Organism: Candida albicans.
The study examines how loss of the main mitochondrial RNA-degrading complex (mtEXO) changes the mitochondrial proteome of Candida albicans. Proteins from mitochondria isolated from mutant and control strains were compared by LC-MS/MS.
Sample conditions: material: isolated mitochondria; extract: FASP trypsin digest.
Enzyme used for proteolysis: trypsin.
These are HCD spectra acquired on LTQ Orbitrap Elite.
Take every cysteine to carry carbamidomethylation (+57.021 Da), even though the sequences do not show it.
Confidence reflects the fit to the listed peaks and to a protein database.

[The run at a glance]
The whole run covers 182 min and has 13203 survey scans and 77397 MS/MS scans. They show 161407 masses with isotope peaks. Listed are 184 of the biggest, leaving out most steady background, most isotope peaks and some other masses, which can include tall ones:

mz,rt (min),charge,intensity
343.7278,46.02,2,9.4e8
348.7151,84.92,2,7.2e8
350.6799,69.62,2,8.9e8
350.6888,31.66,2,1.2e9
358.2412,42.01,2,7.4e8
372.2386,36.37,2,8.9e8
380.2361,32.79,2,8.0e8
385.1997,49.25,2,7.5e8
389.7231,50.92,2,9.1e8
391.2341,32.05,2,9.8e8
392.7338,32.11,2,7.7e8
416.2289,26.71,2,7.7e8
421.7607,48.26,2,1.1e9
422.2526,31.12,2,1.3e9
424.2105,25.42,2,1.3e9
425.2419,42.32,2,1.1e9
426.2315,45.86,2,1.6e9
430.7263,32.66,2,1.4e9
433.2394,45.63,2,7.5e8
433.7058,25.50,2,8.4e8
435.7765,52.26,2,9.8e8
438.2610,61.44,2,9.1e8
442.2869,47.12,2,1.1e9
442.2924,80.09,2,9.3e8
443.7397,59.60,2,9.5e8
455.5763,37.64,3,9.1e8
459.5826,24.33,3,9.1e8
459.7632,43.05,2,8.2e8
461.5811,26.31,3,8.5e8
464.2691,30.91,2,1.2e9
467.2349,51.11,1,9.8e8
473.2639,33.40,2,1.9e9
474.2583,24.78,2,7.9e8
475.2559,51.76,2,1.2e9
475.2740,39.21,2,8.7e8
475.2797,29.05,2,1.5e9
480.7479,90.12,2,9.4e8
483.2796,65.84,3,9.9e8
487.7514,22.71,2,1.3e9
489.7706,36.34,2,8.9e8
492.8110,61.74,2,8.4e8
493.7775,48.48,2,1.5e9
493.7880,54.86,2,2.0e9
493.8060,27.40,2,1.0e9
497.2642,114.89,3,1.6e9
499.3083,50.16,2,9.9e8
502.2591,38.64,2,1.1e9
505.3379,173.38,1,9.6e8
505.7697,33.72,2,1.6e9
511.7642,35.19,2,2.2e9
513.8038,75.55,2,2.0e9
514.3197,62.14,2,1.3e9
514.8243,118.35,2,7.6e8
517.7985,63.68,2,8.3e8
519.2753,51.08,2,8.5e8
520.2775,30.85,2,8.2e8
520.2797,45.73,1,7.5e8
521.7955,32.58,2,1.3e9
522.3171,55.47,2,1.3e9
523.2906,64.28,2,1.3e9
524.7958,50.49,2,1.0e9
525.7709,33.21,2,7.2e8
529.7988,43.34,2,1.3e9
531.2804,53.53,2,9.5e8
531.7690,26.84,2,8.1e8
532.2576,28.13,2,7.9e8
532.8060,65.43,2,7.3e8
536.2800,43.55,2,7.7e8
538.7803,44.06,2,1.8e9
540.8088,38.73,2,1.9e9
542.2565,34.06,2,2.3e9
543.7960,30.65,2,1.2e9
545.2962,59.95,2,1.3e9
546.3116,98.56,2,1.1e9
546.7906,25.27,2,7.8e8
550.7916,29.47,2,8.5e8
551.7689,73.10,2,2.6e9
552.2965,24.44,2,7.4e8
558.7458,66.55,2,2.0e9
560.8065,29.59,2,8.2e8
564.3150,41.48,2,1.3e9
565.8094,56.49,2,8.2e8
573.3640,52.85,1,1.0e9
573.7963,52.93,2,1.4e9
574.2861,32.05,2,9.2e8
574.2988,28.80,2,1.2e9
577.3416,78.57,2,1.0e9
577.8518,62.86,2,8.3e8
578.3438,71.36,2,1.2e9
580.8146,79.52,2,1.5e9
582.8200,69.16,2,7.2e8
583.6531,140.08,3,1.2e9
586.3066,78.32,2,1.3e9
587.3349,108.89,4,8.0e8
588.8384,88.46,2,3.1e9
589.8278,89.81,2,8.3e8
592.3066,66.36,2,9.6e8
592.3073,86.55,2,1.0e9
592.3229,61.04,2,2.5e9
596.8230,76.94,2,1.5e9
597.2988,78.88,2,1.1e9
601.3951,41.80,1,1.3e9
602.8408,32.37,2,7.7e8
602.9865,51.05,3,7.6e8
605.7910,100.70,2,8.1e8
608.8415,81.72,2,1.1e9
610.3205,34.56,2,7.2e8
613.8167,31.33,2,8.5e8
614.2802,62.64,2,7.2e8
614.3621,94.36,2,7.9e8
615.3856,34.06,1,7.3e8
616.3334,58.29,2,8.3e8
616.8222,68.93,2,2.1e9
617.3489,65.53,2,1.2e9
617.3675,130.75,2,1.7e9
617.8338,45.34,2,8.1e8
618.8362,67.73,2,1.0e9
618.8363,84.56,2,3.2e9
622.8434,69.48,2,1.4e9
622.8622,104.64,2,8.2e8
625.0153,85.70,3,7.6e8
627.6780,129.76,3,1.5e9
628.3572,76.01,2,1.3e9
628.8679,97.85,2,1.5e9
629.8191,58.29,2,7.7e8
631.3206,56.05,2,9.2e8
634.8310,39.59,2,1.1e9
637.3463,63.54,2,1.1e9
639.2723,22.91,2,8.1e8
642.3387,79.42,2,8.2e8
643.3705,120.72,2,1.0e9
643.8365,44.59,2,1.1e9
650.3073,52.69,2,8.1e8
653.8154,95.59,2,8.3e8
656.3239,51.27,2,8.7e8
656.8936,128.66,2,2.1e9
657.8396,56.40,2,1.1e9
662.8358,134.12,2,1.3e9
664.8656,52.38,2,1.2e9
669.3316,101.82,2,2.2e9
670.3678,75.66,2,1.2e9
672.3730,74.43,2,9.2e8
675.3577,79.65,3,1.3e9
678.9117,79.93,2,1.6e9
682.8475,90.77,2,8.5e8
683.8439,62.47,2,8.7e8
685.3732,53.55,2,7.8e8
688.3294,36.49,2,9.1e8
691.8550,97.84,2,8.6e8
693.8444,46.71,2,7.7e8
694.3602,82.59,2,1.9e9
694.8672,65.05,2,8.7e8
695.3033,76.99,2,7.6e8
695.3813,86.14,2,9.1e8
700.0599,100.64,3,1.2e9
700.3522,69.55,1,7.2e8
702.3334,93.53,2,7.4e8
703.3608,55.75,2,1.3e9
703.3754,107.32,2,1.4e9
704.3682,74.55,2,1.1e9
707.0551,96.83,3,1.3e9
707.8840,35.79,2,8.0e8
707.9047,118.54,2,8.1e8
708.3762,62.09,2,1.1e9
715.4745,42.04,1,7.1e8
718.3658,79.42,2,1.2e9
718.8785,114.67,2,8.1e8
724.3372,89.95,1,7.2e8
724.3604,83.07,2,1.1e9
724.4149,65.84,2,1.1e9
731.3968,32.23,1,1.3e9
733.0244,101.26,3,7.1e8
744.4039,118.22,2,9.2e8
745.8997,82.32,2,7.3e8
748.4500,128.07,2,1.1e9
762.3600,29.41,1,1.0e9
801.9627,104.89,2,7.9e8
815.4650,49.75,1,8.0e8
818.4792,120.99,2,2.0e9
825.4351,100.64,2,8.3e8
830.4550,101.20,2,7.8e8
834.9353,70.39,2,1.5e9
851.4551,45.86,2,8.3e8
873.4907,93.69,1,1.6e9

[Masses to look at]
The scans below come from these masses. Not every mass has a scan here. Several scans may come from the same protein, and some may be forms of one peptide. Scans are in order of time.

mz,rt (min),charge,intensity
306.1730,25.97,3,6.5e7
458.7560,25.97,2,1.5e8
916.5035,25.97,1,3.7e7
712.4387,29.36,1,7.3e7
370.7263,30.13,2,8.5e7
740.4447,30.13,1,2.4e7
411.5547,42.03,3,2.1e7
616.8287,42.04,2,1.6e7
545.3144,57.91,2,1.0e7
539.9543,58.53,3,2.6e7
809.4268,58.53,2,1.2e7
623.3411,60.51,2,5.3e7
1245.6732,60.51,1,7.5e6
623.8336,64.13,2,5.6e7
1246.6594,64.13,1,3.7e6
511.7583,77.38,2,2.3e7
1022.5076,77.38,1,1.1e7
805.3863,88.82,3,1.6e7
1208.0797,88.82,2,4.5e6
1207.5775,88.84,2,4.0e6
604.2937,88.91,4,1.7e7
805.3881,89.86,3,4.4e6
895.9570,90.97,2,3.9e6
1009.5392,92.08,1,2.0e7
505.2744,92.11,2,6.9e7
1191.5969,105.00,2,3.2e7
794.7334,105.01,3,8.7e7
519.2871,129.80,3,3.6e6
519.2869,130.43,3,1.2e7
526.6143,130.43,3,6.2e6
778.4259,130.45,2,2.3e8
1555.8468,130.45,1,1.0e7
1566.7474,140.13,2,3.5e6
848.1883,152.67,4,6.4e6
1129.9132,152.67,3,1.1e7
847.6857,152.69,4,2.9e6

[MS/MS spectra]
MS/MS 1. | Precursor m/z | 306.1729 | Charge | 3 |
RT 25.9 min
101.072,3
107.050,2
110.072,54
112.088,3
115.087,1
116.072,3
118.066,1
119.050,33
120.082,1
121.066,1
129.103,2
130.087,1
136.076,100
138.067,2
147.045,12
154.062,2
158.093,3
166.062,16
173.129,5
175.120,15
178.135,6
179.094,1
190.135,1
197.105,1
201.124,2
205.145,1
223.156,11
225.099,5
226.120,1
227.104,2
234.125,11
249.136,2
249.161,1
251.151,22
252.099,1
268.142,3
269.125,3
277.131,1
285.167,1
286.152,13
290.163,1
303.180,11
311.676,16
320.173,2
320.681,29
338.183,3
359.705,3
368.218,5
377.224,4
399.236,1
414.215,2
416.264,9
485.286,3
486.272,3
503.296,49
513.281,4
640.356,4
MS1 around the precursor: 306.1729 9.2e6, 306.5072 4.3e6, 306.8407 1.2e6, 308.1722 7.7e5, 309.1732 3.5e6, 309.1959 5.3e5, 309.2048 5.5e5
Best candidate: YLHSLQR (high)
Protein: Glycine cleavage system P protein (GCV2, A0A1D8PE97)
Fragment assignments:
mz,ion
101.072,imm. Q
110.072,imm. H
112.088,imm. R-NH3
136.076,imm. Y
158.093,y1-NH3
173.129,int. SL-CO
175.120,y1
197.105,int. HS-CO
201.124,int. SL
223.156,int. LH-CO
225.099,int. HS
249.161,a2
251.151,int. LH
285.167,y2-H2O
286.152,y2-NH3
303.180,y2
311.676,y5-H2O²⁺
320.173,int. LHS-H2O
320.681,y5²⁺
338.183,int. LHS
368.218,y6-H2O²⁺
377.224,y6²⁺
399.236,y3-NH3
414.215,b3
416.264,y3
485.286,y4-H2O
486.272,y4-NH3
503.296,y4
640.356,y5

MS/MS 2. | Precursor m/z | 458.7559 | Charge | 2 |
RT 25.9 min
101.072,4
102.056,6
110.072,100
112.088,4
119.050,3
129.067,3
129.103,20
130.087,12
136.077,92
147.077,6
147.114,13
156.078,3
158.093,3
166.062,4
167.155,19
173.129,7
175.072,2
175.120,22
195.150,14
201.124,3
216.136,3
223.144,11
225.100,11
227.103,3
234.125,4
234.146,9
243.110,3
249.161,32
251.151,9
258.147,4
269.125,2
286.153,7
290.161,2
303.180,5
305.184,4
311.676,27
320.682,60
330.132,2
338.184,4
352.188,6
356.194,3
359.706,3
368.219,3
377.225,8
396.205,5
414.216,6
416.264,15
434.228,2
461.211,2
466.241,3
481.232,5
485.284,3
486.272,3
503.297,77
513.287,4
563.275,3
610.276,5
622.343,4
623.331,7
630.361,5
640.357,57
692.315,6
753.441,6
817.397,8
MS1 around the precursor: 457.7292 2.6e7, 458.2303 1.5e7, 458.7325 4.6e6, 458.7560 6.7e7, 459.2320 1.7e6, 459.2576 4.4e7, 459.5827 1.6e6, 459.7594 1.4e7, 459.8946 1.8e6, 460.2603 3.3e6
Same neutral mass as scan 1, at another charge and at about the same time. The peaks in common include that scan's b3, y1, y2, y3, y4, y5, y5²⁺ and y6²⁺.
Best candidate: YLHSLQR (high)
Protein: Glycine cleavage system P protein (GCV2, A0A1D8PE97)
Fragment assignments:
mz,ion
101.072,imm. Q
110.072,imm. H
112.088,imm. R-NH3
136.077,imm. Y
158.093,y1-NH3
173.129,int. SL-CO
175.120,y1
201.124,int. SL
225.100,int. HS
249.161,a2
251.151,int. LH
286.153,y2-NH3
303.180,y2
311.676,y5-H2O²⁺
320.682,y5²⁺
338.184,int. LHS
368.219,y6-H2O²⁺
377.225,y6²⁺
396.205,b3-H2O
414.216,b3
416.264,y3
466.241,int. HSLQ
485.284,y4-H2O
486.272,y4-NH3
503.297,y4
622.343,y5-H2O
623.331,y5-NH3
640.357,y5
753.441,y6

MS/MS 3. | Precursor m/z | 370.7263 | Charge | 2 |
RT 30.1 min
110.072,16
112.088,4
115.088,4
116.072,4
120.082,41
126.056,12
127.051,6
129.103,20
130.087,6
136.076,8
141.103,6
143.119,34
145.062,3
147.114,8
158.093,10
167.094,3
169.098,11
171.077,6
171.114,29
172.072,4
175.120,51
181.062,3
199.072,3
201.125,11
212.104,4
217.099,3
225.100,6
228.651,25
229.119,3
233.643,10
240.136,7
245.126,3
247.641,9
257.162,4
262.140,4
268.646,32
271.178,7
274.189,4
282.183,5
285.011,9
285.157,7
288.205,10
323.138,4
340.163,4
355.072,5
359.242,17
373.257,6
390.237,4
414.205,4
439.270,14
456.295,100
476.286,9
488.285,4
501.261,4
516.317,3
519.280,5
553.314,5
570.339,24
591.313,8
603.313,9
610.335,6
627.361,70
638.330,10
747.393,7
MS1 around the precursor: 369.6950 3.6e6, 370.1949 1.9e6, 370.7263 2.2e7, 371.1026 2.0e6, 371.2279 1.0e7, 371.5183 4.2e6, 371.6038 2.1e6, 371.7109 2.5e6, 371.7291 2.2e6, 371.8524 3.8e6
Best candidate: LGNPALR (high)
Protein: Glycine cleavage system P protein (GCV2, A0A1D8PE97)
Fragment assignments:
mz,ion
112.088,imm. R-NH3
141.103,int. PA-CO
143.119,a2
158.093,y1-NH3
169.098,int. PA
171.114,b2
172.072,int. GN
175.120,y1
212.104,int. NP
228.651,y4²⁺
257.162,a3
271.178,y2-NH3
282.183,int. PAL
285.157,b3
288.205,y2
340.163,int. GNPA
359.242,y3
439.270,y4-NH3
456.295,y4
553.314,y5-NH3
570.339,y5
610.335,y6-NH3
627.361,y6

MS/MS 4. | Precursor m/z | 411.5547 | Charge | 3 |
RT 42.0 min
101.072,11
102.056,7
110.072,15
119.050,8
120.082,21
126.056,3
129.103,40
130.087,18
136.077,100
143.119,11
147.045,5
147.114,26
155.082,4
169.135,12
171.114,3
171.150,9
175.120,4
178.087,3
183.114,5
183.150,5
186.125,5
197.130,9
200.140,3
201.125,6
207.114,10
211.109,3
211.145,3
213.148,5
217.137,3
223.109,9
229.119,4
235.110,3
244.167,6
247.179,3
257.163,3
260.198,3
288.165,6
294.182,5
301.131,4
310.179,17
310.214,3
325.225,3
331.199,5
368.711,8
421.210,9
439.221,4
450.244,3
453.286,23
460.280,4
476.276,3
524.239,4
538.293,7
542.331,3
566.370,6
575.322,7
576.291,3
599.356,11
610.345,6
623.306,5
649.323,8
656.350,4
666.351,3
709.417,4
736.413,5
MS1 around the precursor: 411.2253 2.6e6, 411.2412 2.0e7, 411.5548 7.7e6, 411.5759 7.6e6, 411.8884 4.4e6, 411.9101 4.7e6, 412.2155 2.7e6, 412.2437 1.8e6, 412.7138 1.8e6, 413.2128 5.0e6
Best candidate: YAVYHGPQGLK (high)
Protein: Glycine cleavage system P protein (GCV2, A0A1D8PE97)
Fragment assignments:
mz,ion
101.072,imm. Q
110.072,imm. H
129.103,y1-H2O
130.087,y1-NH3
136.077,imm. Y
147.114,y1
207.114,a2
235.110,b2
260.198,y2
368.711,y7²⁺
450.244,y8²⁺
542.331,y5
599.356,y6
736.413,y7

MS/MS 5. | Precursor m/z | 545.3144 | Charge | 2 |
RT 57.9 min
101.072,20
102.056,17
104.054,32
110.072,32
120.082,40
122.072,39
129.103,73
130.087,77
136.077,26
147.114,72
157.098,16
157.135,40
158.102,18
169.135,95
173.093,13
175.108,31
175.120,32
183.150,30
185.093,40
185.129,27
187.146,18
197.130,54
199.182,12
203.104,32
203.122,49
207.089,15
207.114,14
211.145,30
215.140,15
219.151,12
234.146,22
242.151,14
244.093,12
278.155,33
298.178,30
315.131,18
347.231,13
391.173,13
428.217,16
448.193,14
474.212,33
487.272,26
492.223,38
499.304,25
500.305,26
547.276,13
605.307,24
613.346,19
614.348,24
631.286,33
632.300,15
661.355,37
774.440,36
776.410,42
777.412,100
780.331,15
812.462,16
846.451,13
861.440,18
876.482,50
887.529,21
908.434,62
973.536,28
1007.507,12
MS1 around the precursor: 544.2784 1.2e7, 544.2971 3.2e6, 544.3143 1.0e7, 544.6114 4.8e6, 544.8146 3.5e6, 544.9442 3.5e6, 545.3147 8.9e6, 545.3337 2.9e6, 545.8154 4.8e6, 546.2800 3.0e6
Best candidate: TTLLANEISK (high)
Protein: Glycine cleavage system P protein (GCV2, A0A1D8PE97)
Fragment assignments:
mz,ion
102.056,imm. E
129.103,y1-H2O
130.087,y1-NH3
147.114,y1
175.108,a2
185.093,b2-H2O
203.104,b2
234.146,y2
298.178,b3-H2O
315.131,int. ANE
347.231,y3
428.217,int. LANE
661.355,y6
774.440,y7
887.529,y8

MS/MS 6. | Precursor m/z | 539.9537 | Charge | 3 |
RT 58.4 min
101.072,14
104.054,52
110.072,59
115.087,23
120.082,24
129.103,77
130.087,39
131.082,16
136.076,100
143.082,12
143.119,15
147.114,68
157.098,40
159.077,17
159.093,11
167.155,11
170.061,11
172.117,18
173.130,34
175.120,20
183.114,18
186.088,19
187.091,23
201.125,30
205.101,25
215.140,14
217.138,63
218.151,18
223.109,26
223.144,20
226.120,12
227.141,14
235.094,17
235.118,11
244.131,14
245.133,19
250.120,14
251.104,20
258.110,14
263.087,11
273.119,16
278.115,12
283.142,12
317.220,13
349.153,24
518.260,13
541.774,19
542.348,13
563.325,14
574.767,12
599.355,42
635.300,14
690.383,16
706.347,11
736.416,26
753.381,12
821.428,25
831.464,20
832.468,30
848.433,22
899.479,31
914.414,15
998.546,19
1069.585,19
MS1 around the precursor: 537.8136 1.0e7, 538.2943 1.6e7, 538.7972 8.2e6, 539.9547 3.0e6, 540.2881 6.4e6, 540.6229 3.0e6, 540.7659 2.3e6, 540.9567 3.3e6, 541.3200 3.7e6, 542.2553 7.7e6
Relative to scan 4, this peptide measures about 385.20 Da heavier. Shared peaks include scan 4's y1, y6 and y7.
Best candidate: ISANYAVYHGPQGLK (high)
Protein: Glycine cleavage system P protein (GCV2, A0A1D8PE97)
Fragment assignments:
mz,ion
101.072,imm. Q
110.072,imm. H
129.103,y1-H2O
130.087,y1-NH3
136.076,imm. Y
147.114,y1
173.130,a2
183.114,b2-H2O
201.125,b2
223.144,y4²⁺
273.119,int. SAN
283.142,int. GPQ
317.220,y3
349.153,int. ANY
599.355,y6
736.416,y7
899.479,y8
998.546,y9
1069.585,y10

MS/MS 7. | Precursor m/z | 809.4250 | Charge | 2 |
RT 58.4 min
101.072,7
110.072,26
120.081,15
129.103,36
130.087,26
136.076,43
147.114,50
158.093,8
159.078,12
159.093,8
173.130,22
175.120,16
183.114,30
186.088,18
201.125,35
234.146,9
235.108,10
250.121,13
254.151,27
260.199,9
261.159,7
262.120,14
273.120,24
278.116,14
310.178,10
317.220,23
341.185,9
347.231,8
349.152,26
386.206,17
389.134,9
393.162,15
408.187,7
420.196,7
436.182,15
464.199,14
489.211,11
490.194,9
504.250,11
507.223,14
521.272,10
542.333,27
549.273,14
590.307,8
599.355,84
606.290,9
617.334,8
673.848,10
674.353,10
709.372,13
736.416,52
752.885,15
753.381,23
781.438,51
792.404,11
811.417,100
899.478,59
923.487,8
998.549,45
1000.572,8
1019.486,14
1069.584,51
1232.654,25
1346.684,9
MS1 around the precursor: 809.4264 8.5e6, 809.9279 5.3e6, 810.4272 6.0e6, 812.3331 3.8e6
The same neutral mass as scan 6, at another charge and at about the same time. Recurring here: scan 6's b2, y1, y3, y6, y7, y8, y9 and y10.
Best candidate: ISANYAVYHGPQGLK (high)
Protein: Glycine cleavage system P protein (GCV2, A0A1D8PE97)
Fragment assignments:
mz,ion
101.072,imm. Q
110.072,imm. H
129.103,y1-H2O
130.087,y1-NH3
136.076,imm. Y
147.114,y1
158.093,int. AN-CO
159.078,int. SA
173.130,a2
183.114,b2-H2O
186.088,int. AN
201.125,b2
235.108,int. YA
250.121,int. NY-CO
254.151,b3-H2O
260.199,y2
273.120,int. SAN
278.116,int. NY
317.220,y3
349.152,int. ANY
386.206,b4
436.182,int. SANY
521.272,a5
542.333,y5
549.273,b5
599.355,y6
673.848,y12²⁺
674.353,y12²⁺ iso1
709.372,y13²⁺
736.416,y7
752.885,y14²⁺
753.381,y14²⁺ iso1
899.478,y8
998.549,y9
1069.584,y10
1232.654,y11
1346.684,y12

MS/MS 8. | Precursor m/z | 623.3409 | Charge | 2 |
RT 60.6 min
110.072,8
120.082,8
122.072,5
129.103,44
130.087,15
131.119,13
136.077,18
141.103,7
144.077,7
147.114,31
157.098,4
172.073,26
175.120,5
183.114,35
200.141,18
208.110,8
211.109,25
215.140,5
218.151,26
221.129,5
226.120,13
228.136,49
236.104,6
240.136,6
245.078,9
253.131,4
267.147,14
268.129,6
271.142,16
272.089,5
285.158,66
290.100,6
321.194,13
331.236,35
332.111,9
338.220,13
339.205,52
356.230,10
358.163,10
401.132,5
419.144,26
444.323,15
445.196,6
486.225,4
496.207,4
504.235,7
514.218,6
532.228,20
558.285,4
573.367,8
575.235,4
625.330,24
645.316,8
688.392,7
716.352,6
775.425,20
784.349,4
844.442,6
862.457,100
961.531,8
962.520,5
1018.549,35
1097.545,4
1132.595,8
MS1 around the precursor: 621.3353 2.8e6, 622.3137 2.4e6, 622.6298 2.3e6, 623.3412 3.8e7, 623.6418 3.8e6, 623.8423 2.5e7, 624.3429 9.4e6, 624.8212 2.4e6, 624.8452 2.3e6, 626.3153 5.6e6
Best candidate: LNGVSSDEILAK (high)
Protein: Glycine cleavage system P protein (GCV2, A0A1D8PE97)
Fragment assignments:
mz,ion
129.103,y1-H2O
130.087,y1-NH3
144.077,int. NG-CO
147.114,y1
157.098,int. GV
172.073,int. NG
200.141,a2
211.109,b2-NH3
218.151,y2
228.136,b2
245.078,int. DE
267.147,b3-H2O
268.129,b3-NH3
271.142,int. NGV
272.089,int. SSD-H2O
285.158,b3
290.100,int. SSD
331.236,y3
332.111,int. SDE
358.163,int. DEI
419.144,int. SSDE
444.323,y4
445.196,int. SDEI
573.367,y5
688.392,y6
775.425,y7
784.349,b8-H2O
844.442,y8-H2O
862.457,y8
961.531,y9
1018.549,y10
1132.595,y11

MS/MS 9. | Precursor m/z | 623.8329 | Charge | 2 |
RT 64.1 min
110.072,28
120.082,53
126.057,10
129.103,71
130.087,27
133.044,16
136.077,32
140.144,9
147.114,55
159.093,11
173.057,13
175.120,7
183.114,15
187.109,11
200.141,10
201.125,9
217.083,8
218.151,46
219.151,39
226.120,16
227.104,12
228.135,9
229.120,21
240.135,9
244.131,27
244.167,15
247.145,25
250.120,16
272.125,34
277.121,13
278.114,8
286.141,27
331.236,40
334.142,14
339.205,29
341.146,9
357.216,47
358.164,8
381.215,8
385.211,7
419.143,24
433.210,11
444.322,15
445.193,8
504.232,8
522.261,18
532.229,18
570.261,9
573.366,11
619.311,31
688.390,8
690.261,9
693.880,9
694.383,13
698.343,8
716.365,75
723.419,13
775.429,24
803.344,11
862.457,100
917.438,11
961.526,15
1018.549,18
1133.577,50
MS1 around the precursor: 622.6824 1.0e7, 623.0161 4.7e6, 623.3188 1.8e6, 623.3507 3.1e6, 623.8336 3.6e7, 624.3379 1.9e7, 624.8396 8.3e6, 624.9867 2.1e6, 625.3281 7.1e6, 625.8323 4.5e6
Compared with scan 8, this peptide measures about 0.98 Da heavier. Shared peaks include scan 8's y3, y4, y5, y6, y7, y8, y9 and y10. Moved by the same mass: that scan's b2 to 229.120, b3 to 286.141, y11 to 1133.577.
Best candidate: LN[Deamidated]GVSSDEILAK (high)
Protein: Glycine cleavage system P protein (GCV2, A0A1D8PE97)
Fragment assignments:
mz,ion
129.103,y1-H2O
130.087,y1-NH3
147.114,y1
200.141,y2-H2O
201.125,a2
218.151,y2
226.120,int. GVS-H2O
229.120,b2
244.131,int. GVS
272.125,int. N[Deamidated]GV
286.141,b3
331.236,y3
357.216,a4
358.164,int. DEI
385.211,b4
419.143,int. SSDE
444.322,y4
445.193,int. SDEI
573.366,y5
688.390,y6
775.429,y7
803.344,b8
862.457,y8
961.526,y9
1018.549,y10
1133.577,y11

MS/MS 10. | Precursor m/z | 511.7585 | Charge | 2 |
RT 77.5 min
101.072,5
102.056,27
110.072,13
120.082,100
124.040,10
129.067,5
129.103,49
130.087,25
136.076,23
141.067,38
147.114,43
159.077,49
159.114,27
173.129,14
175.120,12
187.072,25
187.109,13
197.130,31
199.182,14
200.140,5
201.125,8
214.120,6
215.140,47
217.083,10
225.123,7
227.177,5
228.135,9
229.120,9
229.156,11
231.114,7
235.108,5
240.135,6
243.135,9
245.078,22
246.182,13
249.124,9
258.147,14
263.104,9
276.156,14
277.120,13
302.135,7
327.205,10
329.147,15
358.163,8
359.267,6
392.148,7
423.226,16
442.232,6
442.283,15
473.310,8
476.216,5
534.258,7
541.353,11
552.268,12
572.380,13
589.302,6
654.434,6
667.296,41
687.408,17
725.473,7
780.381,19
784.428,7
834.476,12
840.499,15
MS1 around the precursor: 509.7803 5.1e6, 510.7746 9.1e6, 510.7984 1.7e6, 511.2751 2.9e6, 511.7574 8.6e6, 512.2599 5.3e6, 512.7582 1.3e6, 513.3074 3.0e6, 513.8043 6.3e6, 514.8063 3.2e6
Best candidate: ELIDEFEK (high)
Protein: Glycine cleavage system P protein (GCV2, A0A1D8PE97)
Fragment assignments:
mz,ion
102.056,a1
120.082,imm. F
129.103,y1-H2O
130.087,y1-NH3
147.114,y1
215.140,a2
225.123,b2-H2O
243.135,b2
258.147,y2-H2O
276.156,y2
358.163,int. IDE
392.148,int. DEF
423.226,y3
534.258,y4-H2O
552.268,y4
667.296,y5
780.381,y6
Likely co-fragmented peptide: GEFDVNLVK, 2+, precursor 510.77. Ions: b2 187.072, y2 246.182, y3 359.267, y4 473.310, y5 572.380, y6 687.408, y7 834.476

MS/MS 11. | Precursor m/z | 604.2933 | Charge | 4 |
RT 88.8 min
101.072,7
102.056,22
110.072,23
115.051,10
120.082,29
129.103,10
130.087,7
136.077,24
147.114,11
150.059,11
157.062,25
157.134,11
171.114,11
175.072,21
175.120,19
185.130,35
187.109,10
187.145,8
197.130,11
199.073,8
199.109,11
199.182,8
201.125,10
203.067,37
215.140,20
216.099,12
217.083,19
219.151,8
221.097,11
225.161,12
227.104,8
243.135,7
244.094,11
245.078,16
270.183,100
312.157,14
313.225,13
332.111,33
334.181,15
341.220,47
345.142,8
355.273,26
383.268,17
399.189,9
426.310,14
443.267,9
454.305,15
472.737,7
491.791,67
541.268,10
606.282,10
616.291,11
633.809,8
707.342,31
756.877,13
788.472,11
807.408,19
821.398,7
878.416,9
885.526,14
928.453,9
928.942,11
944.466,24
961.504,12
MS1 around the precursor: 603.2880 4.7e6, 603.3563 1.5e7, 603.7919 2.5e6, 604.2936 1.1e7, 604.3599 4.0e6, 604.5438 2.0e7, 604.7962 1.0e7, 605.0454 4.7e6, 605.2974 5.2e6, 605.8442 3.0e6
Best candidate: SDEILTNEVFNAHHSETAMLR (high)
Protein: Glycine cleavage system P protein (GCV2, A0A1D8PE97)
Fragment assignments:
mz,ion
102.056,imm. E
110.072,imm. H
120.082,imm. F
175.072,a2
175.120,y1
203.067,b2
332.111,b3
345.142,int. TNE
472.737,y8²⁺
541.268,y9²⁺
633.809,y11²⁺
707.342,y12²⁺
756.877,y13²⁺
807.408,y7
821.398,y14²⁺
878.416,y15²⁺
928.942,y16²⁺
944.466,y8

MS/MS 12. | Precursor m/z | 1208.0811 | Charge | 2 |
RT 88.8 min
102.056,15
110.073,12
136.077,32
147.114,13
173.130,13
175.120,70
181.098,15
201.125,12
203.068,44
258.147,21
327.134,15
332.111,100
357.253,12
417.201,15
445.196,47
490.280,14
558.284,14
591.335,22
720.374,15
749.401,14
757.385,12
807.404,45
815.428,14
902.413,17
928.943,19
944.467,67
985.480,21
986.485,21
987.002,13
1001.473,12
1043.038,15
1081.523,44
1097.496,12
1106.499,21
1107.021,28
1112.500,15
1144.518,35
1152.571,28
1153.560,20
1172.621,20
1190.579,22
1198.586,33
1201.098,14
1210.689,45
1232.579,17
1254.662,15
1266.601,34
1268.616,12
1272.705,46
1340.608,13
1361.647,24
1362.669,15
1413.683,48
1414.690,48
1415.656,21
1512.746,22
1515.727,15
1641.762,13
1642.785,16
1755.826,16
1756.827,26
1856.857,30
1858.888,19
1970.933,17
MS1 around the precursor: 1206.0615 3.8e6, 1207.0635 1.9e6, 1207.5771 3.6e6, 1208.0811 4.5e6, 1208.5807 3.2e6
Best candidate: SDEILTNEVFNAHHSETAMLR via the M+1 peak (high)
Protein: Glycine cleavage system P protein (GCV2, A0A1D8PE97)
Fragment assignments:
mz,ion
102.056,imm. E
110.073,imm. H
175.120,y1
203.068,b2
332.111,b3
417.201,a4
445.196,b4
490.280,y4
558.284,b5
591.335,y5
720.374,y6
807.404,y7
902.413,b8
928.943,y16²⁺
944.467,y8
985.480,y17²⁺
1001.473,b9
1081.523,y9
1152.571,y10
1198.586,precursor-H2O²⁺
1266.601,y11
1413.683,y12
1414.690,y12 iso1
1512.746,y13
1641.762,y14
1755.826,y15
1756.827,y15 iso1
1856.857,y16

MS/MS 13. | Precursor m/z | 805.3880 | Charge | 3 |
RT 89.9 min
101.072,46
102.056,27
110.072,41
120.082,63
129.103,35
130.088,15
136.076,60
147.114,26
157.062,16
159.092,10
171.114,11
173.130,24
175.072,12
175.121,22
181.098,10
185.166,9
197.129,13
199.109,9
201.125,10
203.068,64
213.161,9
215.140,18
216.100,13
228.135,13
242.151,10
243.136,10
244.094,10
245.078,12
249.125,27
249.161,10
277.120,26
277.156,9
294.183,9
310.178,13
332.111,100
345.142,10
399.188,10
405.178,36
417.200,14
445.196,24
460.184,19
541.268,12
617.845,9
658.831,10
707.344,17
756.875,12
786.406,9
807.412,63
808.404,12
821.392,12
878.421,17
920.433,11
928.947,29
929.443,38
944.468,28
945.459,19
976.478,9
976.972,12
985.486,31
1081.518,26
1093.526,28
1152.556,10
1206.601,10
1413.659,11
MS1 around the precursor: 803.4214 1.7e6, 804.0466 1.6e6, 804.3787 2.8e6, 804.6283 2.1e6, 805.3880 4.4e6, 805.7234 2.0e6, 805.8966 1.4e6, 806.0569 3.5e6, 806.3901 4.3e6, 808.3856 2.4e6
The same neutral mass as scan 11, in a different charge state. Recurring here: scan 11's y7, y8, y9²⁺, y12²⁺, y13²⁺, y14²⁺, y15²⁺ and y16²⁺.
Best candidate: SDEILTNEVFNAHHSETAMLR (high)
Protein: Glycine cleavage system P protein (GCV2, A0A1D8PE97)
Fragment assignments:
mz,ion
102.056,imm. E
110.072,imm. H
120.082,imm. F
175.072,a2
175.121,y1
197.129,int. LT-H2O
203.068,b2
215.140,int. LT
216.100,int. TN
243.136,int. EI
244.094,int. NE
245.078,int. DE
332.111,b3
345.142,int. TNE
417.200,a4
445.196,b4
541.268,y9²⁺
707.344,y12²⁺
756.875,y13²⁺
807.412,y7
821.392,y14²⁺
878.421,y15²⁺
920.433,y16-NH3²⁺
928.947,y16²⁺
929.443,y16²⁺ iso1
944.468,y8
976.478,y17-H2O²⁺
976.972,y17-NH3²⁺
985.486,y17²⁺
1081.518,y9
1152.556,y10

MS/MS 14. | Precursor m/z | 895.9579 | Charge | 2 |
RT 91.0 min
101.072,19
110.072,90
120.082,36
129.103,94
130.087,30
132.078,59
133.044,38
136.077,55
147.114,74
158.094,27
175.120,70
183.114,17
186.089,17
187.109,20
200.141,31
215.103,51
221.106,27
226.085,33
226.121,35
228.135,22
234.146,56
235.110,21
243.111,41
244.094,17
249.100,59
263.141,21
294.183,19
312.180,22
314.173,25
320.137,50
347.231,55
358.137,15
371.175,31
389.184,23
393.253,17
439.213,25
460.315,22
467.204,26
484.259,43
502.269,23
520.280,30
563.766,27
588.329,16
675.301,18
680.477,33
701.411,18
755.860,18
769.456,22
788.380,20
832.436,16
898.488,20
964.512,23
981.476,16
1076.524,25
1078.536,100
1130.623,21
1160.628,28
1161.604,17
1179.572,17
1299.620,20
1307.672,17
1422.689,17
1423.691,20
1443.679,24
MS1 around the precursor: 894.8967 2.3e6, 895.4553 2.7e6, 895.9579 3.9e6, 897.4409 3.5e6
Best candidate: NQDSNTNSQLDLILSK via the M+1 peak (fairly high)
Fragment assignments:
mz,ion
101.072,imm. Q
129.103,y1-H2O
130.087,y1-NH3
147.114,y1
226.085,b2-NH3
234.146,y2
243.111,b2
347.231,y3
358.137,b3
460.315,y4
1443.679,b13

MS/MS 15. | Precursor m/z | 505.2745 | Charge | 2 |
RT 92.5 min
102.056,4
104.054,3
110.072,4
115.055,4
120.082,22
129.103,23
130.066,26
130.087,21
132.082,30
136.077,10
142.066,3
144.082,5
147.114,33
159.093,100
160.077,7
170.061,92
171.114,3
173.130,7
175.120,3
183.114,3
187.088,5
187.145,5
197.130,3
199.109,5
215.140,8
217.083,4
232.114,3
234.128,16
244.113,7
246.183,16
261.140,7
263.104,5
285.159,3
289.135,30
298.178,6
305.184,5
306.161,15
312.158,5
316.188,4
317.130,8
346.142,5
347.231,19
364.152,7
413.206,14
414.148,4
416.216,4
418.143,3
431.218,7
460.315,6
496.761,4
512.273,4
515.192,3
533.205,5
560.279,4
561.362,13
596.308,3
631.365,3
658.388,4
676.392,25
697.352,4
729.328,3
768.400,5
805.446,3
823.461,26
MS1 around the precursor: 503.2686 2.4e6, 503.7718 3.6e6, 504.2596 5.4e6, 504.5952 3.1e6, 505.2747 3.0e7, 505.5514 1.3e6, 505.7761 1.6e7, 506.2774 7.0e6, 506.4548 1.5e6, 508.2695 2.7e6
Best candidate: WFDTLTVK (high)
Protein: Glycine cleavage system P protein (GCV2, A0A1D8PE97)
Fragment assignments:
mz,ion
120.082,imm. F
129.103,y1-H2O
130.087,y1-NH3
147.114,y1
159.093,imm. W
187.145,int. TL-CO
197.130,int. TL-H2O
215.140,int. TL
217.083,int. DT
246.183,y2
263.104,int. FD
298.178,int. TLT-H2O
306.161,a2
316.188,int. TLT
346.142,int. FDT-H2O
347.231,y3
364.152,int. FDT
431.218,int. DTLT
460.315,y4
496.761,precursor-NH3²⁺
561.362,y5
658.388,y6-H2O
676.392,y6
805.446,y7-H2O
823.461,y7
Likely co-fragmented peptide: INGMDVLATYQASK, 3+, precursor 504.26. Ions: b3 285.159, y3 305.184, y5 596.308, y6 697.352

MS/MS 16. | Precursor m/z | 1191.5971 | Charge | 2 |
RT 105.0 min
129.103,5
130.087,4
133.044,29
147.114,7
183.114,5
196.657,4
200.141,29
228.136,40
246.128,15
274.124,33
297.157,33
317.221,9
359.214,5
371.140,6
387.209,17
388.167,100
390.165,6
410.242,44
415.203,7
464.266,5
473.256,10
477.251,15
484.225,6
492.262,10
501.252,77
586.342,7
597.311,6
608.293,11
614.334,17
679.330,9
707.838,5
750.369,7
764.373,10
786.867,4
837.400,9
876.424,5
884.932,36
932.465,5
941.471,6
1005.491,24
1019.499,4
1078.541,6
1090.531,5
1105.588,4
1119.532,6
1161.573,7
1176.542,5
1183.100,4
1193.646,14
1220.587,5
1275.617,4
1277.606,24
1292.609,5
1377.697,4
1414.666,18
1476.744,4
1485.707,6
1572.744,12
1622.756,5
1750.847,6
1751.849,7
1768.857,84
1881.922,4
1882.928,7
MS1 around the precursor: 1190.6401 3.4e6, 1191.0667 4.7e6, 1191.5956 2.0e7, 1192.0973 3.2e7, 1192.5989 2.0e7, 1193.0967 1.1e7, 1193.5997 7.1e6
Best candidate: NICLIPVSAHGTNPASAAMCGLK (high)
Protein: Glycine cleavage system P protein (GCV2, A0A1D8PE97)
Fragment assignments:
mz,ion
129.103,y1-H2O
130.087,y1-NH3
133.044,imm. C(cam)
147.114,y1
200.141,a2
228.136,b2
246.128,int. IC-CO
274.124,int. IC
317.221,y3
371.140,b3-NH3
387.209,int. ICL
388.167,b3
473.256,a4
477.251,y4
484.225,b4-NH3
492.262,int. PVSAH
501.252,b4
586.342,a5
597.311,b5-NH3
608.293,y5
614.334,b5
679.330,y6
707.838,y14²⁺
750.369,y7
786.867,y16²⁺
837.400,y8
876.424,y18-NH3²⁺
884.932,y18²⁺
932.465,y19-H2O²⁺
941.471,y19²⁺
1005.491,y10
1105.588,b10
1119.532,y11
1220.587,y12
1277.606,y13
1377.697,b13
1414.666,y14
1485.707,y15
1572.744,y16
1750.847,y18-H2O
1751.849,y18-H2O iso1
1768.857,y18

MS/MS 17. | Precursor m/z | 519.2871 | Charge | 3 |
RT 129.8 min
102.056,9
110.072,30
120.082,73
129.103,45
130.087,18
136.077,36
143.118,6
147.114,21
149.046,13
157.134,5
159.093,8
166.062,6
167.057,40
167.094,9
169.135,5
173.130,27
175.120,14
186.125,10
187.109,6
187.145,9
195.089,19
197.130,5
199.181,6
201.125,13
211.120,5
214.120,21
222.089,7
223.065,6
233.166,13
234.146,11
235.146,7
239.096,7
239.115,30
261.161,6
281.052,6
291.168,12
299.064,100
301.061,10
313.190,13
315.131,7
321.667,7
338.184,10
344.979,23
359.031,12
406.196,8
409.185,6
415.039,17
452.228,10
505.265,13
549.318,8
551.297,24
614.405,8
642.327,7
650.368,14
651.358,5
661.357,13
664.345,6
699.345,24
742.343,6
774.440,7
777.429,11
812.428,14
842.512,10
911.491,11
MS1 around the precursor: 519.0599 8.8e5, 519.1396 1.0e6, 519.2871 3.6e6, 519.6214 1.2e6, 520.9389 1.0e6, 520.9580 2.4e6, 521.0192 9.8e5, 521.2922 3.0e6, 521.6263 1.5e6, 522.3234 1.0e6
Relative to scan 5, this peptide measures about 466.23 Da heavier. Recurring here: that scan's y1, y2, y6 and y7.
Best candidate: VYGFTTLLANEISK (fairly high)
Protein: Glycine cleavage system P protein (GCV2, A0A1D8PE97)
Fragment assignments:
mz,ion
102.056,imm. E
120.082,imm. F
129.103,y1-H2O
130.087,y1-NH3
136.077,imm. Y
147.114,y1
234.146,y2
235.146,a2
661.357,y6
774.440,y7

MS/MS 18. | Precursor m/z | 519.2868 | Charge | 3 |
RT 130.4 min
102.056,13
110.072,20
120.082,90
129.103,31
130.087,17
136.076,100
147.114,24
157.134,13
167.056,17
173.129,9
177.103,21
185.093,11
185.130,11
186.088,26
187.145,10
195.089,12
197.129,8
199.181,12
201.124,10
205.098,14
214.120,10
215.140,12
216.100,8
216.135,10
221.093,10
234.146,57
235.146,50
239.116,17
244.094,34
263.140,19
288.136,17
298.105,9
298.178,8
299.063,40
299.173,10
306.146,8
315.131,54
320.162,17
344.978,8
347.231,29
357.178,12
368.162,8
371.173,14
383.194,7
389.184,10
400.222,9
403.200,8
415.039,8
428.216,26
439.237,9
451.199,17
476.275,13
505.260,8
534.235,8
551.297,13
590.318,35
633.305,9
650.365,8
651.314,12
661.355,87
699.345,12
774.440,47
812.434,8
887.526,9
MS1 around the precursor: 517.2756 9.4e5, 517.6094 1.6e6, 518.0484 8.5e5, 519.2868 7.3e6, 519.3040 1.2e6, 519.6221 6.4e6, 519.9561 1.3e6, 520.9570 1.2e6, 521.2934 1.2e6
Same precursor as scan 17. Recurring here: scan 17's y1, y2, y6 and y7.
Best candidate: VYGFTTLLANEISK (high)
Protein: Glycine cleavage system P protein (GCV2, A0A1D8PE97)
Fragment assignments:
mz,ion
102.056,imm. E
120.082,imm. F
129.103,y1-H2O
130.087,y1-NH3
136.076,imm. Y
147.114,y1
157.134,int. LA-CO
173.129,int. IS-CO
177.103,int. GF-CO
185.130,int. LA
186.088,int. AN
187.145,int. TL-CO
197.129,int. TL-H2O
201.124,int. IS
205.098,int. GF
215.140,int. TL
216.100,int. NE-CO
216.135,y2-H2O
221.093,int. YG
234.146,y2
235.146,a2
244.094,int. NE
263.140,b2
288.136,int. GFT-H2O
299.173,int. LAN
306.146,int. GFT
315.131,int. ANE
320.162,b3
347.231,y3
357.178,int. NEI
368.162,int. YGF
428.216,int. LANE
476.275,y4
590.318,y5
651.314,b6-H2O
661.355,y6
774.440,y7
887.526,y8

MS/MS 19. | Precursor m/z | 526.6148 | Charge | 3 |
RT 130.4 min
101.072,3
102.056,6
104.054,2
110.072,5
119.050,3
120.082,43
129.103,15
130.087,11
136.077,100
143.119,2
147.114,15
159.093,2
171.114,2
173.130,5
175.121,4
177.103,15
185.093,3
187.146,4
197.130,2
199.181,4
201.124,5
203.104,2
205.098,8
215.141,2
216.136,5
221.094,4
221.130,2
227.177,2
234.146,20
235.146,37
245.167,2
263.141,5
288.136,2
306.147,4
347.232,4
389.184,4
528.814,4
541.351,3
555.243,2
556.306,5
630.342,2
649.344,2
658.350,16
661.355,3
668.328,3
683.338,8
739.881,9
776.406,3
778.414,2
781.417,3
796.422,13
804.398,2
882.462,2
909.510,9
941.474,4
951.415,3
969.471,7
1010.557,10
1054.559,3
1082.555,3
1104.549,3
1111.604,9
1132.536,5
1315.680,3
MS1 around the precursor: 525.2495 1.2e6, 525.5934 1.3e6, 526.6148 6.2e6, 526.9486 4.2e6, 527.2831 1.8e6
Compared with scan 17, this peptide measures about 21.98 Da heavier. Recurring here: scan 17's y1 and y2. Moved by the same mass: scan 17's y6 to 683.338, y7 to 796.422.
Best candidate: VYGFTTLLANEISK with a sodium ion in place of a proton (+21.982 Da); the site is not settled (fairly high)
Protein: Glycine cleavage system P protein (GCV2, A0A1D8PE97)
Fragment assignments:
mz,ion
120.082,imm. F
129.103,y1-H2O
130.087,y1-NH3
136.077,imm. Y
147.114,y1
173.130,int. IS-CO
177.103,int. GF-CO
185.093,int. TT-H2O
187.146,int. TL-CO
197.130,int. TL-H2O
199.181,int. LL-CO
201.124,int. IS
203.104,int. TT
205.098,int. GF
215.141,int. TL
216.136,y2-H2O
221.094,int. YG
227.177,int. LL
234.146,y2
235.146,a2
263.141,b2
288.136,int. GFT-H2O
306.147,int. GFT
347.232,y3
556.306,y10²⁺
649.344,y12-H2O²⁺
658.350,y12²⁺
683.338,y6
739.881,y13²⁺
778.414,y7-H2O
796.422,y7
909.510,y8
1010.557,y9
1111.604,y10

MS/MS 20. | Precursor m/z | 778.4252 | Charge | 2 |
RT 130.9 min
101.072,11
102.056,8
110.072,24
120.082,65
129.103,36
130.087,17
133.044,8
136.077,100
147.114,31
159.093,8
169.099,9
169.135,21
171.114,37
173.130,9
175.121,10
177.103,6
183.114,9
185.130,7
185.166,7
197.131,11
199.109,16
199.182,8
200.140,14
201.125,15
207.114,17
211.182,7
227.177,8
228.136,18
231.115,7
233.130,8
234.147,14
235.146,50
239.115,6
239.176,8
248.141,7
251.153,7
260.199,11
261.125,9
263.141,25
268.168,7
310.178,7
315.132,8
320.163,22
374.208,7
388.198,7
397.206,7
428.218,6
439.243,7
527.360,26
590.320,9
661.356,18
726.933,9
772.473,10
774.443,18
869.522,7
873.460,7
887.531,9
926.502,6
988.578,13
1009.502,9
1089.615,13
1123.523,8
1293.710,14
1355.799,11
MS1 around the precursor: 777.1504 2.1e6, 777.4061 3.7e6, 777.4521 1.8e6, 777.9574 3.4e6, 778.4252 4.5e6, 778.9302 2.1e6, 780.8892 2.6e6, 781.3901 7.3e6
The same neutral mass as scan 18, in a different charge state. Recurring here: that scan's b2, b3, y1, y2, y5, y6, y7 and y8.
Best candidate: VYGFTTLLANEISK (high)
Protein: Glycine cleavage system P protein (GCV2, A0A1D8PE97)
Fragment assignments:
mz,ion
102.056,imm. E
120.082,imm. F
129.103,y1-H2O
130.087,y1-NH3
136.077,imm. Y
147.114,y1
173.130,int. IS-CO
183.114,int. IS-H2O
185.130,int. LA
199.182,int. LL-CO
201.125,int. IS
227.177,int. LL
234.147,y2
235.146,a2
263.141,b2
315.132,int. ANE
320.163,b3
428.218,int. LANE
590.320,y5
661.356,y6
774.443,y7
869.522,y8-H2O
887.531,y8
988.578,y9
1089.615,y10
1293.710,y12

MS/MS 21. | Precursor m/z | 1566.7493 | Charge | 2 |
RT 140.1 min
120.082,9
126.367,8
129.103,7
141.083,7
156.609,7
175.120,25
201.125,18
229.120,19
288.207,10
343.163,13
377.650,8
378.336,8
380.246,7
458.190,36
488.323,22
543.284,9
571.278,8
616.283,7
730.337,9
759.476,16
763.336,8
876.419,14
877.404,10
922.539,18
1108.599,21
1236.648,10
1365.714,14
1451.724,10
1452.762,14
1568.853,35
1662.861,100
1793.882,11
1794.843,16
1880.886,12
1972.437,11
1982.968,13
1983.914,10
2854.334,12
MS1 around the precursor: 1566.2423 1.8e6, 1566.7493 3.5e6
Best candidate: DLNDITGFDGTTSMPNSGAQGEYTGLSLIR via the M+2 peak (high)
Protein: Glycine cleavage system P protein (GCV2, A0A1D8PE97)
Fragment assignments:
mz,ion
120.082,imm. F
175.120,y1
201.125,a2
229.120,b2
288.207,y2
343.163,b3
458.190,b4
488.323,y4
543.284,a5
571.278,b5
759.476,y7
876.419,b8
922.539,y8
1108.599,y10
1236.648,y11
1451.724,y14
1662.861,y16
1793.882,y17
1880.886,y18

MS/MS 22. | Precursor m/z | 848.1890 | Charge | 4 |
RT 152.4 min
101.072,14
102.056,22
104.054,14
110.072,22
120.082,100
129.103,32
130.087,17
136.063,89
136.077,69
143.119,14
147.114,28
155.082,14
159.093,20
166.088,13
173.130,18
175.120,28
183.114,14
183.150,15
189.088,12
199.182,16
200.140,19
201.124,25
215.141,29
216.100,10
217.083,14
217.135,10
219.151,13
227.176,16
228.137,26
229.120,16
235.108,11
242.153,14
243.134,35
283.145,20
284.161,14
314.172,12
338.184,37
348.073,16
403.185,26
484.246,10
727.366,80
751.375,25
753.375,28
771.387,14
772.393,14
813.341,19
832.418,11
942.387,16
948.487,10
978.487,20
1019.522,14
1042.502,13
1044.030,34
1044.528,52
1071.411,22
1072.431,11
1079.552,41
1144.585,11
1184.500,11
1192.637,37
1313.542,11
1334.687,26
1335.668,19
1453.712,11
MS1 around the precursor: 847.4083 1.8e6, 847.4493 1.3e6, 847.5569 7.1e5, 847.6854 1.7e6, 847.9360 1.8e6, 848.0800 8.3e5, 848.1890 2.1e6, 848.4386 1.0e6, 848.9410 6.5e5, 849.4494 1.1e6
Best candidate: LNATVEMQTLSIPGFNSIHPFAPIDQAQGYK via the M+2 peak (low); or LNATVEMQTLSIPGFN[Deamidated]SIHPFAPIDQAQGYK via the M+1 peak (very low)
The extra dalton could be deamidation or an isotope peak.
Protein: Glycine cleavage system P protein (GCV2, A0A1D8PE97), if the peptide is right
Fragment assignments (first sequence):
mz,ion
101.072,imm. Q
102.056,imm. E
104.054,imm. M
110.072,imm. H
120.082,imm. F
129.103,y1-H2O
130.087,y1-NH3
136.077,imm. Y
147.114,y1
200.140,a2
228.137,b2
338.184,int. SIH
727.366,y13-H2O²⁺
1019.522,y9
1044.030,y19²⁺
1044.528,y19²⁺ iso1
1334.687,y12

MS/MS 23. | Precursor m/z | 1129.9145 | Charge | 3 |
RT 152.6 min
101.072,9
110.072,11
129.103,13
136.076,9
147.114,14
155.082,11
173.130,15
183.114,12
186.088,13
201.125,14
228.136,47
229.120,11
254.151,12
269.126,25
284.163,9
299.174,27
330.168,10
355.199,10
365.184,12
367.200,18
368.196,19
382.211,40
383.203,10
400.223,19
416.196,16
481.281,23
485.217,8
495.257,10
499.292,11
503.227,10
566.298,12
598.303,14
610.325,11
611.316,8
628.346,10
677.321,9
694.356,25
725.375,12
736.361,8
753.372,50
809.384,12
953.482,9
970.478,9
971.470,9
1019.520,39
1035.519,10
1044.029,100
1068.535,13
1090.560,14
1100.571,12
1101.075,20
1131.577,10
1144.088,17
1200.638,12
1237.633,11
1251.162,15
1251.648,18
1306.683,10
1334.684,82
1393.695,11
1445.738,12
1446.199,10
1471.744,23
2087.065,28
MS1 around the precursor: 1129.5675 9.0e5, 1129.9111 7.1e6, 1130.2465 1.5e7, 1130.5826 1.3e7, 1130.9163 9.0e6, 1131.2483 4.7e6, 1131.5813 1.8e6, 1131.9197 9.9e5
Best candidate: LNATVEMQTLSIPGFNSIHPFAPIDQAQGYK (high)
Protein: Glycine cleavage system P protein (GCV2, A0A1D8PE97)
Fragment assignments:
mz,ion
101.072,imm. Q
110.072,imm. H
129.103,y1-H2O
136.076,imm. Y
147.114,y1
155.082,int. PG
173.130,int. TV-CO
183.114,int. TV-H2O
186.088,int. NA
201.125,int. TV
228.136,b2
229.120,int. VE
299.174,b3
330.168,int. TVE
355.199,int. SIPG
367.200,y3
382.211,b4-H2O
400.223,b4
416.196,int. PGFN
481.281,b5-H2O
495.257,y4
499.292,b5
503.227,int. PGFNS
566.298,y5
610.325,b6-H2O
694.356,y6
809.384,y7
970.478,b9-H2O
1019.520,y9
1035.519,y19-NH3²⁺
1044.029,y19²⁺
1090.560,y10
1100.571,y20²⁺
1101.075,y20²⁺ iso1
1144.088,y21²⁺
1200.638,y22²⁺
1237.633,y11
1251.162,y23²⁺
1334.684,y12
1471.744,y13
2087.065,y19

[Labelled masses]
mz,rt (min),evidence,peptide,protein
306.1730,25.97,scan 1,YLHSLQR,GCV2
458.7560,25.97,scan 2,YLHSLQR,GCV2
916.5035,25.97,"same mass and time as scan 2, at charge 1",YLHSLQR,GCV2
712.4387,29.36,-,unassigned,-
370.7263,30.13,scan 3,LGNPALR,GCV2
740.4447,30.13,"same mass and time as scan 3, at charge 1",LGNPALR,GCV2
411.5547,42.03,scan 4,YAVYHGPQGLK,GCV2
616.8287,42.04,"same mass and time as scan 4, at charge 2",YAVYHGPQGLK,GCV2
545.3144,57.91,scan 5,TTLLANEISK,GCV2
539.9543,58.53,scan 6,ISANYAVYHGPQGLK,GCV2
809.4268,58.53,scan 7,ISANYAVYHGPQGLK,GCV2
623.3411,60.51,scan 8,LNGVSSDEILAK,GCV2
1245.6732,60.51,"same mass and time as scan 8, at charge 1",LNGVSSDEILAK,GCV2
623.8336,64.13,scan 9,LN[Deamidated]GVSSDEILAK,GCV2
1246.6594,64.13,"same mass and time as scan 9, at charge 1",LN[Deamidated]GVSSDEILAK,GCV2
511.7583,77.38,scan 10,ELIDEFEK,GCV2
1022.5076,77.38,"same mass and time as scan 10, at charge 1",ELIDEFEK,GCV2
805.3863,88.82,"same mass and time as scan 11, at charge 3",SDEILTNEVFNAHHSETAMLR,GCV2
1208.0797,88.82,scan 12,SDEILTNEVFNAHHSETAMLR via the M+1 peak,GCV2
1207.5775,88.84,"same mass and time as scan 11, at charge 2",SDEILTNEVFNAHHSETAMLR,GCV2
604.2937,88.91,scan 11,SDEILTNEVFNAHHSETAMLR,GCV2
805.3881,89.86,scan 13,SDEILTNEVFNAHHSETAMLR,GCV2
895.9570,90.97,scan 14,NQDSNTNSQLDLILSK via the M+1 peak,-
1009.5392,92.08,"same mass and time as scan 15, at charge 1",WFDTLTVK,GCV2
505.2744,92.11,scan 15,WFDTLTVK,GCV2
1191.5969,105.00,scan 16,NICLIPVSAHGTNPASAAMCGLK,GCV2
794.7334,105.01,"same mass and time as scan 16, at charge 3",NICLIPVSAHGTNPASAAMCGLK,GCV2
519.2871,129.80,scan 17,VYGFTTLLANEISK,GCV2
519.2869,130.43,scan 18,VYGFTTLLANEISK,GCV2
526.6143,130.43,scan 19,"VYGFTTLLANEISK and a sodium ion in place of a proton (+21.982 Da), position not fixed by the fragments",GCV2
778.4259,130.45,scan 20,VYGFTTLLANEISK,GCV2
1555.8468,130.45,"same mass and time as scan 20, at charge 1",VYGFTTLLANEISK,GCV2
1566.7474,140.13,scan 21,DLNDITGFDGTTSMPNSGAQGEYTGLSLIR via the M+2 peak,GCV2
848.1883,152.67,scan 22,LNATVEMQTLSIPGFNSIHPFAPIDQAQGYK via the M+2 peak (only a guess),"GCV2, if the peptide is right"
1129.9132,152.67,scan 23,LNATVEMQTLSIPGFNSIHPFAPIDQAQGYK,GCV2
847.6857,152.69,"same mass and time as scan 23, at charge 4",LNATVEMQTLSIPGFNSIHPFAPIDQAQGYK,GCV2

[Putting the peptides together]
- Scans 1, 2, 3, 4, 5, 6, 7, 8, 9, 10, 11, 12, 13, 15, 16, 17, 18, 19, 20, 21 and 23: 13 peptides of Glycine cleavage system P protein (GCV2, A0A1D8PE97). These scans cover residues 344-350, 379-393, 399-412, 421-440, 498-525, 544-612 and 625-647 of its 999 residues. Scan 22 may belong here too.